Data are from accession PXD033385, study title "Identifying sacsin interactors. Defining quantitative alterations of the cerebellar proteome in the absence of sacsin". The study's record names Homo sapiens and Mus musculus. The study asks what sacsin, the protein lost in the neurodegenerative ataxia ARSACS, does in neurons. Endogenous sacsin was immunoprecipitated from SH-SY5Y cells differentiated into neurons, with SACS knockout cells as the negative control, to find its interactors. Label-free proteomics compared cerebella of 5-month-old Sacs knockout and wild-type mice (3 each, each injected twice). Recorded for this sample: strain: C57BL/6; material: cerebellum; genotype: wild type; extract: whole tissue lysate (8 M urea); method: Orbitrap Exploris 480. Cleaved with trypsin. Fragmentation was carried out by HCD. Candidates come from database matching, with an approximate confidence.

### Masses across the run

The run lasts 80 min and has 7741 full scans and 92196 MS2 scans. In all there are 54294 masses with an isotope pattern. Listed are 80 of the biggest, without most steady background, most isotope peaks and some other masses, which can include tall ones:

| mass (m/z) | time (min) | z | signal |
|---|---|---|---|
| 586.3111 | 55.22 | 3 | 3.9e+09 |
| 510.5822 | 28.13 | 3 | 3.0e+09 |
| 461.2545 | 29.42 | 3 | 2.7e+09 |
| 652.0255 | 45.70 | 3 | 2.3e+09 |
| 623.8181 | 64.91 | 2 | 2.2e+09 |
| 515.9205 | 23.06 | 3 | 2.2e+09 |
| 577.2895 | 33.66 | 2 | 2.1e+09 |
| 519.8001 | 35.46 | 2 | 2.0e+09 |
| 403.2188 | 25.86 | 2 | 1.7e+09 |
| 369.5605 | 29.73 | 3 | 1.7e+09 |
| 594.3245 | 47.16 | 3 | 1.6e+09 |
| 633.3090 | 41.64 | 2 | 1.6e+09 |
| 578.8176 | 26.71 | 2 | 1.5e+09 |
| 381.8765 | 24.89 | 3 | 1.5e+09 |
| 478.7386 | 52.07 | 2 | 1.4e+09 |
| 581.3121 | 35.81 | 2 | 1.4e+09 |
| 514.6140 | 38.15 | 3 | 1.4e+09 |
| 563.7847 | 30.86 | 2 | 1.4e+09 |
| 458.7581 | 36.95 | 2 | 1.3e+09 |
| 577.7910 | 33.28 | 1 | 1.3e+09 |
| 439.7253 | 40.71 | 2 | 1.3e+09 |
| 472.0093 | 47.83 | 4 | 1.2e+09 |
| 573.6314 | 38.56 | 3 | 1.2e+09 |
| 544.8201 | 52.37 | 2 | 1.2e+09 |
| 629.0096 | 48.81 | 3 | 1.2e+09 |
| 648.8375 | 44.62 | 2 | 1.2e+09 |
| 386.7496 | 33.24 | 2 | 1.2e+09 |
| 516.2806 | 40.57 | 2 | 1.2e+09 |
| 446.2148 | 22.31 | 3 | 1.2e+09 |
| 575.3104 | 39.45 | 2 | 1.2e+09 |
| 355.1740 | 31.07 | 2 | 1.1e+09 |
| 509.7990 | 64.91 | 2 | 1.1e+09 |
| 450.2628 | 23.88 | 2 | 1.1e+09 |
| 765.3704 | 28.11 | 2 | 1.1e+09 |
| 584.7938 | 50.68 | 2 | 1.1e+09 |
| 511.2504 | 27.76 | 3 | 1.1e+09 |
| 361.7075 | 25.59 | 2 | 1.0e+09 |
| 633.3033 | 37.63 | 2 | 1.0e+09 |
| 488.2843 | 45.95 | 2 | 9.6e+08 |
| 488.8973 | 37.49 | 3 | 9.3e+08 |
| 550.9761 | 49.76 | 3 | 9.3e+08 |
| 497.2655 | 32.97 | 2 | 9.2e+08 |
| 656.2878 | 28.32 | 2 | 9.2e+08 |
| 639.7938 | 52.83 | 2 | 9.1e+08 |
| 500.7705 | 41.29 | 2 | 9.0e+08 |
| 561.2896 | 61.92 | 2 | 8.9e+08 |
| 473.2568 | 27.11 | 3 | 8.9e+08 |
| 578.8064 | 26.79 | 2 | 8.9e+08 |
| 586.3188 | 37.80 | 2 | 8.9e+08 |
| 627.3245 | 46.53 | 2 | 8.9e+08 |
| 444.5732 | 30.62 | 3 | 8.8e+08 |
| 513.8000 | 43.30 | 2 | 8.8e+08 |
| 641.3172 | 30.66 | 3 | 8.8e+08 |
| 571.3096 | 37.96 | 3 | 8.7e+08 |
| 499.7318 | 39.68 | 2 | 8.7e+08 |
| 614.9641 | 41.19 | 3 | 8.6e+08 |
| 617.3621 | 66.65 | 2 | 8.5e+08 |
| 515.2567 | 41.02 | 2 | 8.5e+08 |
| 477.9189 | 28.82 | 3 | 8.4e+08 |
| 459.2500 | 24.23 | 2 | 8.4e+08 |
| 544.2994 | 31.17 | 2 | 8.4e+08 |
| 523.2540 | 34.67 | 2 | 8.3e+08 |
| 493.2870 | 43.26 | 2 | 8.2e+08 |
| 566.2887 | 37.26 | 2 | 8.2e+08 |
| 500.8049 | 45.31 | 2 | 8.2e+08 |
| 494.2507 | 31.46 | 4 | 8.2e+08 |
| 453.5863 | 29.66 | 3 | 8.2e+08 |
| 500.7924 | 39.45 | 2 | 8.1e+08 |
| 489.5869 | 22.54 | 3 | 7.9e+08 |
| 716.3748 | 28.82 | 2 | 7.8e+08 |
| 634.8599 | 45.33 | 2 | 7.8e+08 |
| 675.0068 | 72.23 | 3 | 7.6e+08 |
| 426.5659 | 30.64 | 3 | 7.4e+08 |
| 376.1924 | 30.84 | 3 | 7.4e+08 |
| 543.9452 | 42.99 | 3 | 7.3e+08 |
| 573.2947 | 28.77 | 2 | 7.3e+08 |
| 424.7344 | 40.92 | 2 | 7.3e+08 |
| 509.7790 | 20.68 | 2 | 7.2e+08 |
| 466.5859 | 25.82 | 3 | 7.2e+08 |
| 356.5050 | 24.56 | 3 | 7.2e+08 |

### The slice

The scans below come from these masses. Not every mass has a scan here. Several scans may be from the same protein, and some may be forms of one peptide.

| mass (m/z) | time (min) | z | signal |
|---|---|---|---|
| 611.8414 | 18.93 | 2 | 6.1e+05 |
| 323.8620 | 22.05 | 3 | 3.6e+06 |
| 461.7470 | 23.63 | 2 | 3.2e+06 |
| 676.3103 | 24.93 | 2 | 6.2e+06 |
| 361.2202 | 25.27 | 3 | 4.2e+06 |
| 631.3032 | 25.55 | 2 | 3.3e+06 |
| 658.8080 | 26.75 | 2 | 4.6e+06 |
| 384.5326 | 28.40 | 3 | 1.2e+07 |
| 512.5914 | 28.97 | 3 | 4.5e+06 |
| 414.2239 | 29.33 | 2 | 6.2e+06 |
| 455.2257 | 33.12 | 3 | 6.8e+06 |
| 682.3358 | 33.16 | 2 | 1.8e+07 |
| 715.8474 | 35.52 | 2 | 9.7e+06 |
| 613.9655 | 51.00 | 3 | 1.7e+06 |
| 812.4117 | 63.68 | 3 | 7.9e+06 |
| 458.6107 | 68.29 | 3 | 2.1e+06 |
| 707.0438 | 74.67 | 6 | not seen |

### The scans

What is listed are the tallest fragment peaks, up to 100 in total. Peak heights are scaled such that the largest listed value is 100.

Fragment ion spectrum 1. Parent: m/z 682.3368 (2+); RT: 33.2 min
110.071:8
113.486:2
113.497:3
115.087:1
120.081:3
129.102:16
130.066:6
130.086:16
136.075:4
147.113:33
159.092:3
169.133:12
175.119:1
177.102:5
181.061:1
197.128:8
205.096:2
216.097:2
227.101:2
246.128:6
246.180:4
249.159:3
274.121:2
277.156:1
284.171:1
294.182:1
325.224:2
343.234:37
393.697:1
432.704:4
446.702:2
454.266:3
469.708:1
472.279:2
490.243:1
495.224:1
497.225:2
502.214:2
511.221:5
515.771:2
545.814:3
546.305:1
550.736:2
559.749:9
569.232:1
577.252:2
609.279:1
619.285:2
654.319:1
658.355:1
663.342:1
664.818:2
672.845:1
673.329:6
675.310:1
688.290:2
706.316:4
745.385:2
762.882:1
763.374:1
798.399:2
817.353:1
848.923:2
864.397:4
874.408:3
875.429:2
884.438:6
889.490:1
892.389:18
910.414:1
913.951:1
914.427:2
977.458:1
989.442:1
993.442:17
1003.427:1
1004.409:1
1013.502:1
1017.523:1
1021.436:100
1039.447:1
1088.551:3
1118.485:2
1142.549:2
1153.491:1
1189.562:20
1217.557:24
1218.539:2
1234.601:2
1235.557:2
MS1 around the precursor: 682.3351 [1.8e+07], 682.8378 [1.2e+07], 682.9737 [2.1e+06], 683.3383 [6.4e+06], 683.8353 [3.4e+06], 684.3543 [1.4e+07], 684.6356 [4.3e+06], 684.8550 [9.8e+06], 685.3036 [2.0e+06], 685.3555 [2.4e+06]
Assigned peaks:
147.113	y1
246.180	y2
343.234	y3
472.279	y4
658.355	y5
745.385	y6
515.771	y8(2+)
205.096	b2
490.243	b4
619.285	b5
706.316	b6
892.389	b7
446.702	b7(2+)
1021.436	b8
511.221	b8(2+)
1118.485	b9
559.749	b9(2+)
1217.557	b10
609.279	b10(2+)
129.102	y1-18
130.086	y1-17
325.224	y3-18
454.266	y4-18
1013.502	y8-17
1142.549	y9-17
1003.427	b8-18
1004.409	b8-17
502.214	b8-18(2+)
550.736	b9-18(2+)
177.102	a2
864.397	a7
993.442	a8
1189.562	a10
673.329	p-18(2+)
169.133	PV-28 internal
197.128	PV internal
227.101	EP internal
274.121	SW internal
120.081	F immonium
159.092	W immonium
Best candidate: GFERESWEPVK
How sure: 99%
Other candidates: none
From: Calcium-dependent secretion activator 1 (Cadps, Q80TJ1)

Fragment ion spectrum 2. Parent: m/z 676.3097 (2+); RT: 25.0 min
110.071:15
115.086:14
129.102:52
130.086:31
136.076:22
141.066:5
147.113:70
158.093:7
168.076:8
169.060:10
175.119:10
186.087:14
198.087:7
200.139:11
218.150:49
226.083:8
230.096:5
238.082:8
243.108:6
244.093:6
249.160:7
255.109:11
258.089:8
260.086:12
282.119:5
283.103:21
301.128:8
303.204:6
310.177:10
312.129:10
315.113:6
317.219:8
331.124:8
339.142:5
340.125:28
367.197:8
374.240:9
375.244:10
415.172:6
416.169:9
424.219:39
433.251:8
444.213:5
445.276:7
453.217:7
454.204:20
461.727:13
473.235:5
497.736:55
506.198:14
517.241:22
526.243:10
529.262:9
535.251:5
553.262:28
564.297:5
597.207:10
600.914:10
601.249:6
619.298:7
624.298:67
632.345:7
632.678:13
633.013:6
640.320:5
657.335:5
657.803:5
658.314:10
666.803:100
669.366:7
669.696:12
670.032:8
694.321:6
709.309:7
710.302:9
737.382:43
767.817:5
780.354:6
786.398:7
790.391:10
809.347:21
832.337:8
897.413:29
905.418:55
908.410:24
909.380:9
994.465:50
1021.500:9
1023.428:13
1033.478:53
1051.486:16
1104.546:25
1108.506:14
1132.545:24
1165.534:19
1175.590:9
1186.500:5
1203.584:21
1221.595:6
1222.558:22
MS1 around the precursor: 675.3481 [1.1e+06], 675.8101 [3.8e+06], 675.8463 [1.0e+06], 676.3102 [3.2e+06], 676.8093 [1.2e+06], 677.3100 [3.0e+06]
Assigned peaks:
147.113	y1
310.177	y2
367.197	y3
424.219	y4
553.262	y5
624.298	y6
737.382	y7
897.413	y8
994.465	y9
497.736	y9(2+)
1051.486	y10
526.243	y10(2+)
1108.506	y11
1165.534	y12
1222.558	y13
186.087	b2
243.108	b3
454.204	b6
129.102	y1-18
130.086	y1-17
535.251	y5-18
1033.478	y10-18
517.241	y10-18(2+)
168.076	b2-18
169.060	b2-17
226.083	b3-17
282.119	b4-18
283.103	b4-17
339.142	b5-18
340.125	b5-17
597.207	b7-17
709.309	b8-18
909.380	b10-18
1023.428	b12-18
1186.500	b13-18
158.093	a2
666.803	p-18(2+)
230.096	PC(cam)-28 internal
244.093	EGG internal
258.089	PC(cam) internal
315.113	GPC(cam) internal
136.076	Y immonium
Best candidate: QGGGGPC(cam)LAEGGYK via the M+1 peak
How sure: 99%
Other candidates: none
From: Protocadherin Fat 2 (Fat2, Q5F226)

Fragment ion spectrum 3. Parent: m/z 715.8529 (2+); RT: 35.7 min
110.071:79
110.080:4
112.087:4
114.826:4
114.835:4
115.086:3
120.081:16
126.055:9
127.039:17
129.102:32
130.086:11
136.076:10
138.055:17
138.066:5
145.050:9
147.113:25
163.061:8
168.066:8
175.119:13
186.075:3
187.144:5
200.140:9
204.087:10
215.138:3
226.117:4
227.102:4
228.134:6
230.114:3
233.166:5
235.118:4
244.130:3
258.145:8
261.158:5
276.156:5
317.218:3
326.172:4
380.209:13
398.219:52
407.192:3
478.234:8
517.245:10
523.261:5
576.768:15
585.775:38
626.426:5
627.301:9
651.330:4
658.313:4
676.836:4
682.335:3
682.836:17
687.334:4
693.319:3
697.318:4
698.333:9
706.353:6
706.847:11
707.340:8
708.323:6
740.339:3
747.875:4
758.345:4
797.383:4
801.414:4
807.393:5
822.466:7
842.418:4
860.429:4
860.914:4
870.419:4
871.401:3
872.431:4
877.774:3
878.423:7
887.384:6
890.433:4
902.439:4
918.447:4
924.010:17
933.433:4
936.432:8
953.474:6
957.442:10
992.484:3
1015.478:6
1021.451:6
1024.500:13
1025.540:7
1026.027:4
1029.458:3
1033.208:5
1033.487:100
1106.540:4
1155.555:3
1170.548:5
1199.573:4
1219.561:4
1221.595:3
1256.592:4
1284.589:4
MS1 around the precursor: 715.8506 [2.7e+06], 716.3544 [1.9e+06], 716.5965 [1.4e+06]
Assigned peaks:
147.113	y1
276.156	y2
407.192	y3
478.234	y4
708.323	y6
807.393	y7
936.432	y8
1033.487	y9
517.245	y9(2+)
1170.548	y10
585.775	y10(2+)
261.158	b2
398.219	b3
953.474	b8
1024.500	b9
1155.555	b10
1284.589	b11
129.102	y1-18
130.086	y1-17
258.145	y2-18
1015.478	y9-18
576.768	y10-18(2+)
380.209	b3-18
233.166	a2
1256.592	a11
706.847	p-18(2+)
707.340	p-17(2+)
227.102	PE internal
235.118	HP internal
326.172	PEV internal
627.301	PEVTEA internal
110.071	H immonium
120.081	F immonium
Best candidate: FLHPEVTEAMEK
How sure: 99%
Other candidates: none
From: Ubiquitin-like protein 4A (Ubl4a, P21126)

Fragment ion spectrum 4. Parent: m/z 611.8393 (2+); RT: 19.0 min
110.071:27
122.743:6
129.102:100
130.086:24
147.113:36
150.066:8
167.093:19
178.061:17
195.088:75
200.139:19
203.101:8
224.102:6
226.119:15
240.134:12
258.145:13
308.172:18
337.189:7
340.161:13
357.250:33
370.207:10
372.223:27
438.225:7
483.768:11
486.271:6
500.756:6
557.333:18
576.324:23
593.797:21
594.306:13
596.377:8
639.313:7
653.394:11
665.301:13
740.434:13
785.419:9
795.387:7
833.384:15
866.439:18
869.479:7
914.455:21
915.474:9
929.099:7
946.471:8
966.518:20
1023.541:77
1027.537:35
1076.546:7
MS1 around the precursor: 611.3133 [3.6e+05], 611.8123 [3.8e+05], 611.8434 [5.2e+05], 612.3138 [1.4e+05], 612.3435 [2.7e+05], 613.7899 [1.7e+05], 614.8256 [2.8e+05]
Assigned peaks:
147.113	y1
357.250	y3
596.377	y6
653.394	y7
740.434	y8
869.479	y9
966.518	y10
483.768	y10(2+)
1023.541	y11
576.324	y12(2+)
200.139	b2
795.387	b9
866.439	b10
129.102	y1-18
130.086	y1-17
240.134	b3-17
337.189	b4-17
946.471	b11-17
226.119	GPA internal
Best candidate: AKGPESGPAAPLK
How sure: 90%
Other candidates: none
From: SH3 and multiple ankyrin repeat domains protein 2 (Shank2, Q80Z38)
Further peaks fit a co-eluting peptide: GHLENNPALEK/2 at m/z 611.32, with b2 195.088, b3 308.172, y5 557.333, b6 665.301, y7 785.419, b8 833.384, y8 914.455, y9 1027.537

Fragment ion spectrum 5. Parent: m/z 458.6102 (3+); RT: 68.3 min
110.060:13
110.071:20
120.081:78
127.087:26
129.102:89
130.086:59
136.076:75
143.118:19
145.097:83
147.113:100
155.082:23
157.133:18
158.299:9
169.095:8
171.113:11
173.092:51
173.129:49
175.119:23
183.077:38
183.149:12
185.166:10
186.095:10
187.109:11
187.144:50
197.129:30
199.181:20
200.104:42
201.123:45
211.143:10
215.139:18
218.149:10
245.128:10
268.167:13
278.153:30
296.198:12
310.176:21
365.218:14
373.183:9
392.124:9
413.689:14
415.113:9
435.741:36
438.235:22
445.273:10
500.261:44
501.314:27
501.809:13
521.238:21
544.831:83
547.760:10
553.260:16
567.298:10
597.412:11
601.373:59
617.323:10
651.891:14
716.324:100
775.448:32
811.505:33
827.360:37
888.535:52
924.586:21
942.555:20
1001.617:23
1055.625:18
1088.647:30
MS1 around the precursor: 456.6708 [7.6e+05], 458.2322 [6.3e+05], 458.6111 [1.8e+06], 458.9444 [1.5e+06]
Assigned peaks:
147.113	y1
278.153	y2
775.448	y6
888.535	y7
1001.617	y8
501.314	y8(2+)
1088.647	y9
544.831	y9(2+)
601.373	y10(2+)
651.891	y11(2+)
173.092	b2
129.102	y1-18
130.086	y1-17
155.082	b2-18
268.167	b3-18
145.097	a2
Best candidate: ATLSLLERVLMK
How sure: 99%
Other candidates: none
From: Calcium-dependent secretion activator 1 (Cadps, Q80TJ1) (or a close relative)

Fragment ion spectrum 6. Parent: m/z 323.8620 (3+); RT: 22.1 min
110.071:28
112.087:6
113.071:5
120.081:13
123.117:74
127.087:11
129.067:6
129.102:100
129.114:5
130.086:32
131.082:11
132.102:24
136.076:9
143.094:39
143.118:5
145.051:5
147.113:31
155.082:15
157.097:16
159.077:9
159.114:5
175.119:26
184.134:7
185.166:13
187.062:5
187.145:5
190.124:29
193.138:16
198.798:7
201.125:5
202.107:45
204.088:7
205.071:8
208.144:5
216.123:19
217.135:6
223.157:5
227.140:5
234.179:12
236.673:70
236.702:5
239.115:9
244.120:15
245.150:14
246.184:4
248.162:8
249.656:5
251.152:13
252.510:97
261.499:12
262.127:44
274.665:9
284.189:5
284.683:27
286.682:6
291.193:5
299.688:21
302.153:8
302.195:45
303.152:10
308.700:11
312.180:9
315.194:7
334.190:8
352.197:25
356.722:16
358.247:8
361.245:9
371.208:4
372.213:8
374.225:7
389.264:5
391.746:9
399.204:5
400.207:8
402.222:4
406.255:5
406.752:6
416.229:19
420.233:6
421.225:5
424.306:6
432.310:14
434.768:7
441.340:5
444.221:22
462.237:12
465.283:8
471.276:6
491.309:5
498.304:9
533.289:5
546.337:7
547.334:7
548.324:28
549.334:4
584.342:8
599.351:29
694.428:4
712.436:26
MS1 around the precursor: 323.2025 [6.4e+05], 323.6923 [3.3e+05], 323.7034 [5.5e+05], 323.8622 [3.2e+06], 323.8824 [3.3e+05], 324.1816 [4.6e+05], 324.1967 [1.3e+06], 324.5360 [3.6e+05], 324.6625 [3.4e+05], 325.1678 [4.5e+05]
Assigned peaks:
147.113	y1
248.162	y2
361.245	y3
498.304	y4
249.656	y4(2+)
599.351	y5
712.436	y6
356.722	y6(2+)
406.255	y7(2+)
434.768	y8(2+)
159.077	b2
129.102	y1-18
130.086	y1-17
694.428	y6-18
131.082	a2
110.071	H immonium
Best candidate: TGVLTHITK
How sure: 99%
Other candidates: none
From: Protocadherin Fat 2 (Fat2, Q5F226)

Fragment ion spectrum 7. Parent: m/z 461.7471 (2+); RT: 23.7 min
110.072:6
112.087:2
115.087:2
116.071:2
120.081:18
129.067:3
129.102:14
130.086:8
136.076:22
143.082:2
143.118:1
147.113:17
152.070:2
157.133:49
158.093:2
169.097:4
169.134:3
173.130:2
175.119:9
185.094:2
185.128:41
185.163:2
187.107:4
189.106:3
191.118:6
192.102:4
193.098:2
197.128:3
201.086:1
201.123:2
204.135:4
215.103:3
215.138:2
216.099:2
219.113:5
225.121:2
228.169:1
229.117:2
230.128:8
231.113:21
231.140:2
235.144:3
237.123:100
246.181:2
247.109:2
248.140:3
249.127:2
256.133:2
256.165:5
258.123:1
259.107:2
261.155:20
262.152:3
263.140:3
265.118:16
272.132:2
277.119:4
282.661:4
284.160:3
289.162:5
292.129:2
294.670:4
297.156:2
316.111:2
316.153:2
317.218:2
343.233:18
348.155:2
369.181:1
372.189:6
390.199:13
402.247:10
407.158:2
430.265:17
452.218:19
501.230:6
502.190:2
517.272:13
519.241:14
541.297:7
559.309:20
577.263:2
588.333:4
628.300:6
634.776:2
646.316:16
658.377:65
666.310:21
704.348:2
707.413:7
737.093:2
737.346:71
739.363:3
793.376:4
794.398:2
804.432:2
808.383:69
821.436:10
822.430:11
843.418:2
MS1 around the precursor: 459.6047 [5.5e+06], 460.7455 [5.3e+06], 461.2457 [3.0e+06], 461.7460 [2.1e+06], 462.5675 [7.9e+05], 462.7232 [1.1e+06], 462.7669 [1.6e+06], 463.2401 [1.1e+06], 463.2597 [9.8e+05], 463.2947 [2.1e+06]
Assigned peaks:
147.113	y1
246.181	y2
343.233	y3
430.265	y4
559.309	y5
658.377	y6
821.436	y7
265.118	b2
129.102	y1-18
130.086	y1-17
228.169	y2-18
541.297	y5-18
247.109	b2-18
237.123	a2
284.160	SPV internal
316.153	VES internal
136.076	Y immonium
Best candidate: TYVESPVK
How sure: 99%
Other candidates: none
From: Protocadherin Fat 2 (Fat2, Q5F226)
Further peaks fit a co-eluting peptide: IAAFEEGGK/2 at m/z 461.24, with b2 185.128, y2 204.135, b3 256.165, y3 261.155, y4 390.199, y5 519.241, y6 666.310, y7 737.346, y8 808.383

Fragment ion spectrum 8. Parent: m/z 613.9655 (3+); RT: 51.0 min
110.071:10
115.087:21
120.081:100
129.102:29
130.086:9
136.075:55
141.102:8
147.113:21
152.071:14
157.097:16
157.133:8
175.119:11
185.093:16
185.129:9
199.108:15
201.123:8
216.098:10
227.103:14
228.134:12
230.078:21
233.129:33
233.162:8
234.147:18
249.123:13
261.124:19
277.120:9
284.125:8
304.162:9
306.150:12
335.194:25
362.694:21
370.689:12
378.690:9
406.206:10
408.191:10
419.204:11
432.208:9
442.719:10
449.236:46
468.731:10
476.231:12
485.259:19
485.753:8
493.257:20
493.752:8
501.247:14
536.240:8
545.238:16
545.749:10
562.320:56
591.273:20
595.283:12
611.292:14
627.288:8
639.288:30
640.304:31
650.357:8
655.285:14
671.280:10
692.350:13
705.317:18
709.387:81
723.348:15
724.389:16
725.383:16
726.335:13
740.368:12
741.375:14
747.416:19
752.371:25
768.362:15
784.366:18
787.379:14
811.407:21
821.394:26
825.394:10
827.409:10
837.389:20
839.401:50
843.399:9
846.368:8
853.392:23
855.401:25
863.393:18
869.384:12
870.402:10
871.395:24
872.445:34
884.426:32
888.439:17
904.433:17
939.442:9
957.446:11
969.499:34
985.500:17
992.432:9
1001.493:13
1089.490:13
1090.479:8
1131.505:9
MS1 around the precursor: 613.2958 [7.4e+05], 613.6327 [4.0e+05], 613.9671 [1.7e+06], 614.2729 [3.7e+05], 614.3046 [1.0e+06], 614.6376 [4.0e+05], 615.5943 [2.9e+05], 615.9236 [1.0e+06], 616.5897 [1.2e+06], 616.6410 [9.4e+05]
Assigned peaks: nothing assigned
Best candidate: none found
Part of the spectrum fits: LHTQDQFSPFSFSSGR/3 at m/z 614.29, with y1 175.119, y4 406.206, b5 595.283, y6 640.304, y7 787.379, y8 884.426, b8 957.446

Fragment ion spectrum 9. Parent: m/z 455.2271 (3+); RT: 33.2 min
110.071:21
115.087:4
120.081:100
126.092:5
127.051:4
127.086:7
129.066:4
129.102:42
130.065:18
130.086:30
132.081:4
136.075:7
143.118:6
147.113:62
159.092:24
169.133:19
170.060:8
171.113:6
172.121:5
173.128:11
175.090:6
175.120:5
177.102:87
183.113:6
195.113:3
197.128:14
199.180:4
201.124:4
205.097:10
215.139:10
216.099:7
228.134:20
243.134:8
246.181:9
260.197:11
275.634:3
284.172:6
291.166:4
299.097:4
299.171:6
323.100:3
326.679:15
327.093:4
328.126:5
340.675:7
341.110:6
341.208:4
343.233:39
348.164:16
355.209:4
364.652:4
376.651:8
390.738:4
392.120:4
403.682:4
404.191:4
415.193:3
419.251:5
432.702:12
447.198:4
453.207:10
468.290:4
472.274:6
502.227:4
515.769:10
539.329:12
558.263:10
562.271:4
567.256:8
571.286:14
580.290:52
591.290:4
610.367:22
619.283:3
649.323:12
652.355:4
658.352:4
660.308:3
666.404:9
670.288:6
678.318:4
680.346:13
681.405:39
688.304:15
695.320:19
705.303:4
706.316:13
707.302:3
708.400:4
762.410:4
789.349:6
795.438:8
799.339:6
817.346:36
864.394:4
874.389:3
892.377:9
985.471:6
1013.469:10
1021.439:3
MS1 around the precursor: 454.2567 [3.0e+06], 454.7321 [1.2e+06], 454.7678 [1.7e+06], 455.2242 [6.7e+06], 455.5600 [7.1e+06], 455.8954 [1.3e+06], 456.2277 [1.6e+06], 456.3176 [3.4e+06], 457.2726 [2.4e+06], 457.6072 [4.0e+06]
Same neutral mass as scan 1, at another charge and at about the same time. Shared peaks include that scan's b6, b8, y1, y2, y3, y4, y5 and y8(2+).
Assigned peaks:
147.113	y1
246.181	y2
343.233	y3
172.121	y3(2+)
472.274	y4
658.352	y5
515.769	y8(2+)
580.290	y9(2+)
205.097	b2
619.283	b5
706.316	b6
1021.439	b8
129.102	y1-18
130.086	y1-17
571.286	y9-18(2+)
688.304	b6-18
874.389	b7-18
177.102	a2
591.290	a5
678.318	a6
169.133	PV-28 internal
197.128	PV internal
415.193	ERE internal
502.227	ERES internal
120.081	F immonium
159.092	W immonium
Best candidate: GFERESWEPVK
How sure: 99%
Other candidates: none
From: Calcium-dependent secretion activator 1 (Cadps, Q80TJ1)

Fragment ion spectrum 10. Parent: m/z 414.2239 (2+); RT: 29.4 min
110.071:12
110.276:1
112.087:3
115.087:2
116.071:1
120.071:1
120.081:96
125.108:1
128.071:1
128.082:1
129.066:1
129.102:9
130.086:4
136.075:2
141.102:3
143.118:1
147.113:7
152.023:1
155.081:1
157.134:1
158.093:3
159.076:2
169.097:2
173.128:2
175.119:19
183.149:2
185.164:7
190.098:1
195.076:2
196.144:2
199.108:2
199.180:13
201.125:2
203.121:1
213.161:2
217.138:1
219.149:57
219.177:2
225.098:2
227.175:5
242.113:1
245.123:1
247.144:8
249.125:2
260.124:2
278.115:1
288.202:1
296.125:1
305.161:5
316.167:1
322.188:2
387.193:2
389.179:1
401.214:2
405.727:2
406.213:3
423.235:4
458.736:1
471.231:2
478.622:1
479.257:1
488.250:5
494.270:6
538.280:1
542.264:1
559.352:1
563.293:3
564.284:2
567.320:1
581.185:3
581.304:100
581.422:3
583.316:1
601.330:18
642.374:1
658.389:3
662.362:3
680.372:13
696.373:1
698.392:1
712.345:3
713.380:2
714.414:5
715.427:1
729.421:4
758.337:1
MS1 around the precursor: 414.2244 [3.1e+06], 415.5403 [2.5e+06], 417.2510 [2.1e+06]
Assigned peaks:
175.119	y1
322.188	y2
423.235	y3
494.270	y4
581.304	y5
680.372	y6
247.144	b2
158.093	y1-17
305.161	y2-17
406.213	y3-17
563.293	y5-18
662.362	y6-18
316.167	b3-18
488.250	b5-18
219.149	a2
159.076	SA internal
242.113	SAT-18 internal
249.125	TF internal
260.124	SAT internal
112.087	R-17 immonium
120.081	F immonium
Best candidate: FVSATFR
How sure: 99%
Other candidates: none
From: Arsenite methyltransferase (As3mt, Q91WU5)

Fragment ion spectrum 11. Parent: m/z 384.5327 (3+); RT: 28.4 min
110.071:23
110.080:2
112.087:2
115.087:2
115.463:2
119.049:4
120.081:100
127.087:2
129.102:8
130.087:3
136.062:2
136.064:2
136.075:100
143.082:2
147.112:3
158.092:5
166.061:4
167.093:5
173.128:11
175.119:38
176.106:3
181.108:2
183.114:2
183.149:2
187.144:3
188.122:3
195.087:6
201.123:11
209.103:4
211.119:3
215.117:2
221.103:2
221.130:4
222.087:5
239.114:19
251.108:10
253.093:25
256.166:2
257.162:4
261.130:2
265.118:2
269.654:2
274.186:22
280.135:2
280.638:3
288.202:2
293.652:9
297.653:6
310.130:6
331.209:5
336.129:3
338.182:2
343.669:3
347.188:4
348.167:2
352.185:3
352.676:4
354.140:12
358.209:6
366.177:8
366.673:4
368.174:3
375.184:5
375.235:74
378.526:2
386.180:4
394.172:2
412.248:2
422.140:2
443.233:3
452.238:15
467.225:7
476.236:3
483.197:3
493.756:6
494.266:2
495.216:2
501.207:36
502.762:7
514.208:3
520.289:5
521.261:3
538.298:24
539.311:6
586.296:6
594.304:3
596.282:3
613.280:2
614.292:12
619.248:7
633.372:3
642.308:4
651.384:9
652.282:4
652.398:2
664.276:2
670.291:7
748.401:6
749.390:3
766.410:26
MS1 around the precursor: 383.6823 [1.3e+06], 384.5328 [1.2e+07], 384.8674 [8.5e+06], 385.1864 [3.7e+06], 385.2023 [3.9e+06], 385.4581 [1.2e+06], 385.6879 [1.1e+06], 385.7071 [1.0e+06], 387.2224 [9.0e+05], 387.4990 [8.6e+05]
Assigned peaks:
175.119	y1
274.186	y2
375.235	y3
188.122	y3(2+)
538.298	y4
269.654	y4(2+)
651.384	y5
766.410	y6
452.238	y7(2+)
502.762	y8(2+)
386.180	b3
501.207	b4
251.108	b4(2+)
614.292	b5
158.092	y1-17
257.162	y2-17
358.209	y3-17
520.289	y4-18
633.372	y5-18
748.401	y6-18
749.390	y6-17
443.233	y7-18(2+)
493.756	y8-18(2+)
368.174	b3-18
483.197	b4-18
596.282	b5-18
221.130	a2
586.296	a5
378.526	p-18(3+)
173.128	TV-28 internal
183.114	TV-18 internal
201.123	TV internal
211.119	TH-28 internal
221.103	TH-18 internal
239.114	TH internal
253.093	HD internal
265.118	YT internal
336.129	THD-18 internal
354.140	THD internal
366.177	HDL internal
467.225	THDL internal
110.071	H immonium
112.087	R-17 immonium
120.081	F immonium
136.075	Y immonium
Best candidate: FTHDLYTVR
How sure: 99%
Other candidates: none
From: Protocadherin Fat 2 (Fat2, Q5F226)

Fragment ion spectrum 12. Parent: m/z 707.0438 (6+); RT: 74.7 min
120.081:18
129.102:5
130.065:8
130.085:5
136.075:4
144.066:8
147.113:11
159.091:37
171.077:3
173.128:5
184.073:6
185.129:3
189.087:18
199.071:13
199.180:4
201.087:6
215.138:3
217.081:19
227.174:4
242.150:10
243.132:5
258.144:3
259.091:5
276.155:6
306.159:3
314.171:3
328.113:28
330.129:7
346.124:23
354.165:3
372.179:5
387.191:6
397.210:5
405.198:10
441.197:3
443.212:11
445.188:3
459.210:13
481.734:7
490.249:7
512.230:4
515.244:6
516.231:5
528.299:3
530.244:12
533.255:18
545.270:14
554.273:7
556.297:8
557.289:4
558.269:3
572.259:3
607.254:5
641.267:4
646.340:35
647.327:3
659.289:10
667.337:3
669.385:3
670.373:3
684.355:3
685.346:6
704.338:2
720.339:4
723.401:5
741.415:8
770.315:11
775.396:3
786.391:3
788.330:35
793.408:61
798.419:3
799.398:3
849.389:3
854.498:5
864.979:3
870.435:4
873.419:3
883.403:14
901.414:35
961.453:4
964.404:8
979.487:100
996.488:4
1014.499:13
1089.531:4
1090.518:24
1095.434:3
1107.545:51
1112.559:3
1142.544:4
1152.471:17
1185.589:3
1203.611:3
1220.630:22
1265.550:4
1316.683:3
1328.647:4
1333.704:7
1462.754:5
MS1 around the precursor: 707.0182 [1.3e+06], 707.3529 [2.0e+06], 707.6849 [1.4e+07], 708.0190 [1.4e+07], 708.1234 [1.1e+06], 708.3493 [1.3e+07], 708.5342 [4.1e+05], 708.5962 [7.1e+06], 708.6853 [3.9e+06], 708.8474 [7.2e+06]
Assigned peaks: nothing assigned
Best candidate: unassigned

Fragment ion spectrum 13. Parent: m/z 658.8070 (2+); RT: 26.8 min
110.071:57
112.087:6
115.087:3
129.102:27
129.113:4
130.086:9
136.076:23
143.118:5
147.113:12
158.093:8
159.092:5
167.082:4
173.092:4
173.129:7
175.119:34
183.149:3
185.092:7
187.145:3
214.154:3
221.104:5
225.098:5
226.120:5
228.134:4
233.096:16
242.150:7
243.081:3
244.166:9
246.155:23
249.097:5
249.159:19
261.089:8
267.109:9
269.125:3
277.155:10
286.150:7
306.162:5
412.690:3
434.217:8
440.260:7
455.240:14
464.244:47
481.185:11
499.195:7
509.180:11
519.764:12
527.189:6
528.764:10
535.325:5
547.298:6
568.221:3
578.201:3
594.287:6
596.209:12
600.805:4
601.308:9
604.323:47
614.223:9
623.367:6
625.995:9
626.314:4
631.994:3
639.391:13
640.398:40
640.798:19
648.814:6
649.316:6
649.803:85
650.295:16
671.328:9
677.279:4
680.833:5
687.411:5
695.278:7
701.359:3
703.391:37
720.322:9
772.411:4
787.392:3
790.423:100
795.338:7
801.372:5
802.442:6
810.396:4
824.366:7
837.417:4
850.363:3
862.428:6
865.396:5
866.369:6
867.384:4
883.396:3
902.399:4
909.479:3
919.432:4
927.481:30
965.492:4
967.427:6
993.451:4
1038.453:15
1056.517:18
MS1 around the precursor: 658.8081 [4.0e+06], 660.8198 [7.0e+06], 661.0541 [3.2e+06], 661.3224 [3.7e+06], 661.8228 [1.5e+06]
Assigned peaks:
175.119	y1
306.162	y2
434.217	y3
547.298	y4
604.323	y5
703.391	y6
790.423	y7
927.481	y8
464.244	y8(2+)
1056.517	y9
528.764	y9(2+)
594.287	y10(2+)
261.089	b2
527.189	b4
614.223	b5
883.396	b8
158.093	y1-17
772.411	y7-18
455.240	y8-18(2+)
519.764	y9-18(2+)
243.081	b2-18
509.180	b4-18
596.209	b5-18
695.278	b6-18
993.451	b9-18
233.096	a2
499.195	a4
649.803	p-18(2+)
650.295	p-17(2+)
214.154	IQ-28 internal
225.098	HS internal
242.150	IQ internal
249.097	EH-18 internal
267.109	EH internal
110.071	H immonium
112.087	R-17 immonium
129.113	R immonium
Best candidate: EMEHSVGIQMR
How sure: 99%
Other candidates: none
From: Protocadherin Fat 2 (Fat2, Q5F226)

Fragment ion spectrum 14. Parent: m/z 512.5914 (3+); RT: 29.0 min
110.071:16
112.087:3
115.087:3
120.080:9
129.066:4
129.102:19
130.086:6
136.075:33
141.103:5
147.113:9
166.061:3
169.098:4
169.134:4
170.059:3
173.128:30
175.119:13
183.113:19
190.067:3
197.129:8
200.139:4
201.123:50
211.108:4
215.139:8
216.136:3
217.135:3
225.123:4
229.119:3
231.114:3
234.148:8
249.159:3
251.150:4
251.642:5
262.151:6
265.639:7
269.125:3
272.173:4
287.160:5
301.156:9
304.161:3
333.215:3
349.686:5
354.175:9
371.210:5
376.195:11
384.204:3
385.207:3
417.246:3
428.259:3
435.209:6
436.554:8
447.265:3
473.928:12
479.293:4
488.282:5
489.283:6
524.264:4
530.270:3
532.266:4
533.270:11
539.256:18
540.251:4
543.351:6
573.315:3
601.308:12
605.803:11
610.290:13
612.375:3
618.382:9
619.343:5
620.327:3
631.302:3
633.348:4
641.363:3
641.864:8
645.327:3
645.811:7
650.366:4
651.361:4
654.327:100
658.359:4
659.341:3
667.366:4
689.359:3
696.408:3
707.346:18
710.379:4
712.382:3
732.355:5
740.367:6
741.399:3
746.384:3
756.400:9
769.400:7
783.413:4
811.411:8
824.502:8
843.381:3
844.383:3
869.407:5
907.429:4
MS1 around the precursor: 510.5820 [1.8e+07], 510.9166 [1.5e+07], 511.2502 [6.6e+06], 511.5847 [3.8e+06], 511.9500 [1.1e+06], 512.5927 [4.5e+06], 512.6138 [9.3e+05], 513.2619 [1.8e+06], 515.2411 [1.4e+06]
Assigned peaks:
175.119	y1
376.195	y3
539.256	y4
610.290	y5
707.346	y6
354.175	y6(2+)
907.429	y8
532.266	y9(2+)
605.803	y10(2+)
654.327	y11(2+)
436.554	y11(3+)
229.119	b2
645.327	y11-18(2+)
645.811	y11-17(2+)
211.108	b2-18
740.367	b6-18
811.411	b7-18
201.123	a2
141.103	AP-28 internal
169.098	AP internal
169.134	VP-28 internal
197.129	VP internal
530.270	PFRE internal
601.308	PFREA internal
112.087	R-17 immonium
120.080	F immonium
136.075	Y immonium
Best candidate: EVPFREAPAYSNR
How sure: 99%
Other candidates: none
From: SH3 and multiple ankyrin repeat domains protein 2 (Shank2, Q80Z38)

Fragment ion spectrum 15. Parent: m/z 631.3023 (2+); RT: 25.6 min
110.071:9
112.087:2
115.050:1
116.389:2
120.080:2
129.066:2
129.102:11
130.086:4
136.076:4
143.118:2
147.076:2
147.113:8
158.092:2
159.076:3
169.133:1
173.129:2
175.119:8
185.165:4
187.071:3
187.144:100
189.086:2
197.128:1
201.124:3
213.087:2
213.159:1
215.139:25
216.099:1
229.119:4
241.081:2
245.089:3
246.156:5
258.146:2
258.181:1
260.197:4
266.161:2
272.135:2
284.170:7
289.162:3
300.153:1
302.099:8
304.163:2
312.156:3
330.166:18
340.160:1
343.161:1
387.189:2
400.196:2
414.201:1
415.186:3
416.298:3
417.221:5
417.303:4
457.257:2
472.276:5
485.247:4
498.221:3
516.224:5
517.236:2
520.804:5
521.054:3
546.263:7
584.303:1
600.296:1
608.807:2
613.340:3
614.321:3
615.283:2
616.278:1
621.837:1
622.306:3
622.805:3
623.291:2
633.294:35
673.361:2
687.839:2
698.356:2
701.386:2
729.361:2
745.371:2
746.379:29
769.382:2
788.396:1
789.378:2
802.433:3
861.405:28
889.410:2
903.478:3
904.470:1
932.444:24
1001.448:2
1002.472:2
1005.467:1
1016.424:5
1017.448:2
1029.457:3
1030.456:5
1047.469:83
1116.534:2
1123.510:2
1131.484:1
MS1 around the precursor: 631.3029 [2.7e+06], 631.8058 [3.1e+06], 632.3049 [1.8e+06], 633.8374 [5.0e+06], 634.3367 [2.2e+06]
Assigned peaks:
175.119	y1
289.162	y2
417.221	y3
546.263	y4
633.294	y5
746.379	y6
861.405	y7
932.444	y8
1047.469	y9
215.139	b2
330.166	b3
516.224	b5
158.092	y1-17
272.135	y2-17
400.196	y3-17
615.283	y5-18
1029.457	y9-18
197.128	b2-18
312.156	b3-18
498.221	b5-18
187.144	a2
159.076	DA-28 internal
173.129	IS-28 internal
187.071	DA internal
201.124	IS internal
229.119	LD internal
300.153	LDA internal
302.099	DAD internal
387.189	ADIS internal
112.087	R-17 immonium
Best candidate: TLDADISEQNR
How sure: 99%
Other candidates: none
From: Protocadherin Fat 2 (Fat2, Q5F226)

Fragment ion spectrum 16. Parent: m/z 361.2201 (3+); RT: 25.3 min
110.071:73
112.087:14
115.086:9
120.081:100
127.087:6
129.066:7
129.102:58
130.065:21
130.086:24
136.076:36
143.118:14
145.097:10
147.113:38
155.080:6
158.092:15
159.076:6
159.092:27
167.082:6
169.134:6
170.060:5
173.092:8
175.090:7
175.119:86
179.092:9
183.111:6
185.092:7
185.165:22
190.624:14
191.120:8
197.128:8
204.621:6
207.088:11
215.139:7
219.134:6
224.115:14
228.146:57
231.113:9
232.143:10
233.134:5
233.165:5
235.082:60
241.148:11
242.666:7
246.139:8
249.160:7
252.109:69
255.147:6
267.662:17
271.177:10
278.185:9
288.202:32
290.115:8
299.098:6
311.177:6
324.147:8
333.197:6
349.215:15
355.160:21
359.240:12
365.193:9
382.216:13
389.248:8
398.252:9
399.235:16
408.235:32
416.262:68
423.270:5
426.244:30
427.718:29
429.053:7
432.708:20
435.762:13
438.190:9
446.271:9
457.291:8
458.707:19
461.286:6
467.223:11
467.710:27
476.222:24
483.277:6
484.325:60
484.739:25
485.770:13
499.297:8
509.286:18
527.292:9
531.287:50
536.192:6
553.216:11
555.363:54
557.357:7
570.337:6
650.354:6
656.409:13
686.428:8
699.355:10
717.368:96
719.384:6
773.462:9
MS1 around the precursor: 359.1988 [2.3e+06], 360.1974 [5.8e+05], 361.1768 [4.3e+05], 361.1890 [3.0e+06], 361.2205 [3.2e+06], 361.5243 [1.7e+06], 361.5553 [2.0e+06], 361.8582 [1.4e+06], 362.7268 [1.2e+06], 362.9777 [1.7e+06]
Assigned peaks:
175.119	y1
288.202	y2
484.325	y4
242.666	y4(2+)
555.363	y5
278.185	y5(2+)
656.409	y6
228.146	b2
426.244	b4
527.292	b5
158.092	y1-17
271.177	y2-17
408.235	b4-18
204.621	b4-18(2+)
509.286	b5-18
255.147	b5-18(2+)
398.252	a4
499.297	a5
112.087	R-17 immonium
Best candidate: RAPTTALT(-h2o)LR
How sure: 80%
Other candidates: other (20%)
From: SH3 and multiple ankyrin repeat domains protein 2 (Shank2, Q80Z38), if the peptide is right

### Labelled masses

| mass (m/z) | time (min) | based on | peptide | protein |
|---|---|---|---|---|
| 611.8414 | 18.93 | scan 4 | AKGPESGPAAPLK | Shank2 |
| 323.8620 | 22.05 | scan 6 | TGVLTHITK | Fat2 |
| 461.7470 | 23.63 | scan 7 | TYVESPVK | Fat2 |
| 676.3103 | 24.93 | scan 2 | QGGGGPC(cam)LAEGGYK via the M+1 peak | Fat2 |
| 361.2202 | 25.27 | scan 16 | RAPTTALT(-h2o)LR (uncertain) | Shank2, if the peptide is right |
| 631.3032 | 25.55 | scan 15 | TLDADISEQNR | Fat2 |
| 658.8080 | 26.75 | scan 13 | EMEHSVGIQMR | Fat2 |
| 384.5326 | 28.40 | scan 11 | FTHDLYTVR | Fat2 |
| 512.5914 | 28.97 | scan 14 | EVPFREAPAYSNR | Shank2 |
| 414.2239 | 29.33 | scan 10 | FVSATFR | As3mt |
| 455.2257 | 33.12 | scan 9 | GFERESWEPVK | Cadps |
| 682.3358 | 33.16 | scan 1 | GFERESWEPVK | Cadps |
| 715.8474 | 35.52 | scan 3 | FLHPEVTEAMEK | Ubl4a |
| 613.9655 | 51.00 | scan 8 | unassigned | - |
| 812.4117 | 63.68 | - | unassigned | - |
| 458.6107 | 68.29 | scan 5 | ATLSLLERVLMK | Cadps (or a close relative) |
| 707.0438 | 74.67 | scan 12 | unassigned | - |

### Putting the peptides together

- Scans 1, 5 and 9: 2 peptides of Calcium-dependent secretion activator 1 (Cadps, Q80TJ1). These scans cover residues 814-825 and 1001-1011 of its 1355 residues. 1 of the peptides could also come from a close relative.
- Scans 2, 6, 7, 11, 13 and 15: 6 peptides of Protocadherin Fat 2 (Fat2, Q5F226). These scans cover residues 50-57, 673-681, 2932-2942, 3323-3331, 3711-3721 and 4285-4298 of its 4351 residues.
- Scans 4 and 14: 2 peptides of SH3 and multiple ankyrin repeat domains protein 2 (Shank2, Q80Z38). These scans cover residues 12-24 and 804-816 of its 1476 residues. Scan 16 may belong here too.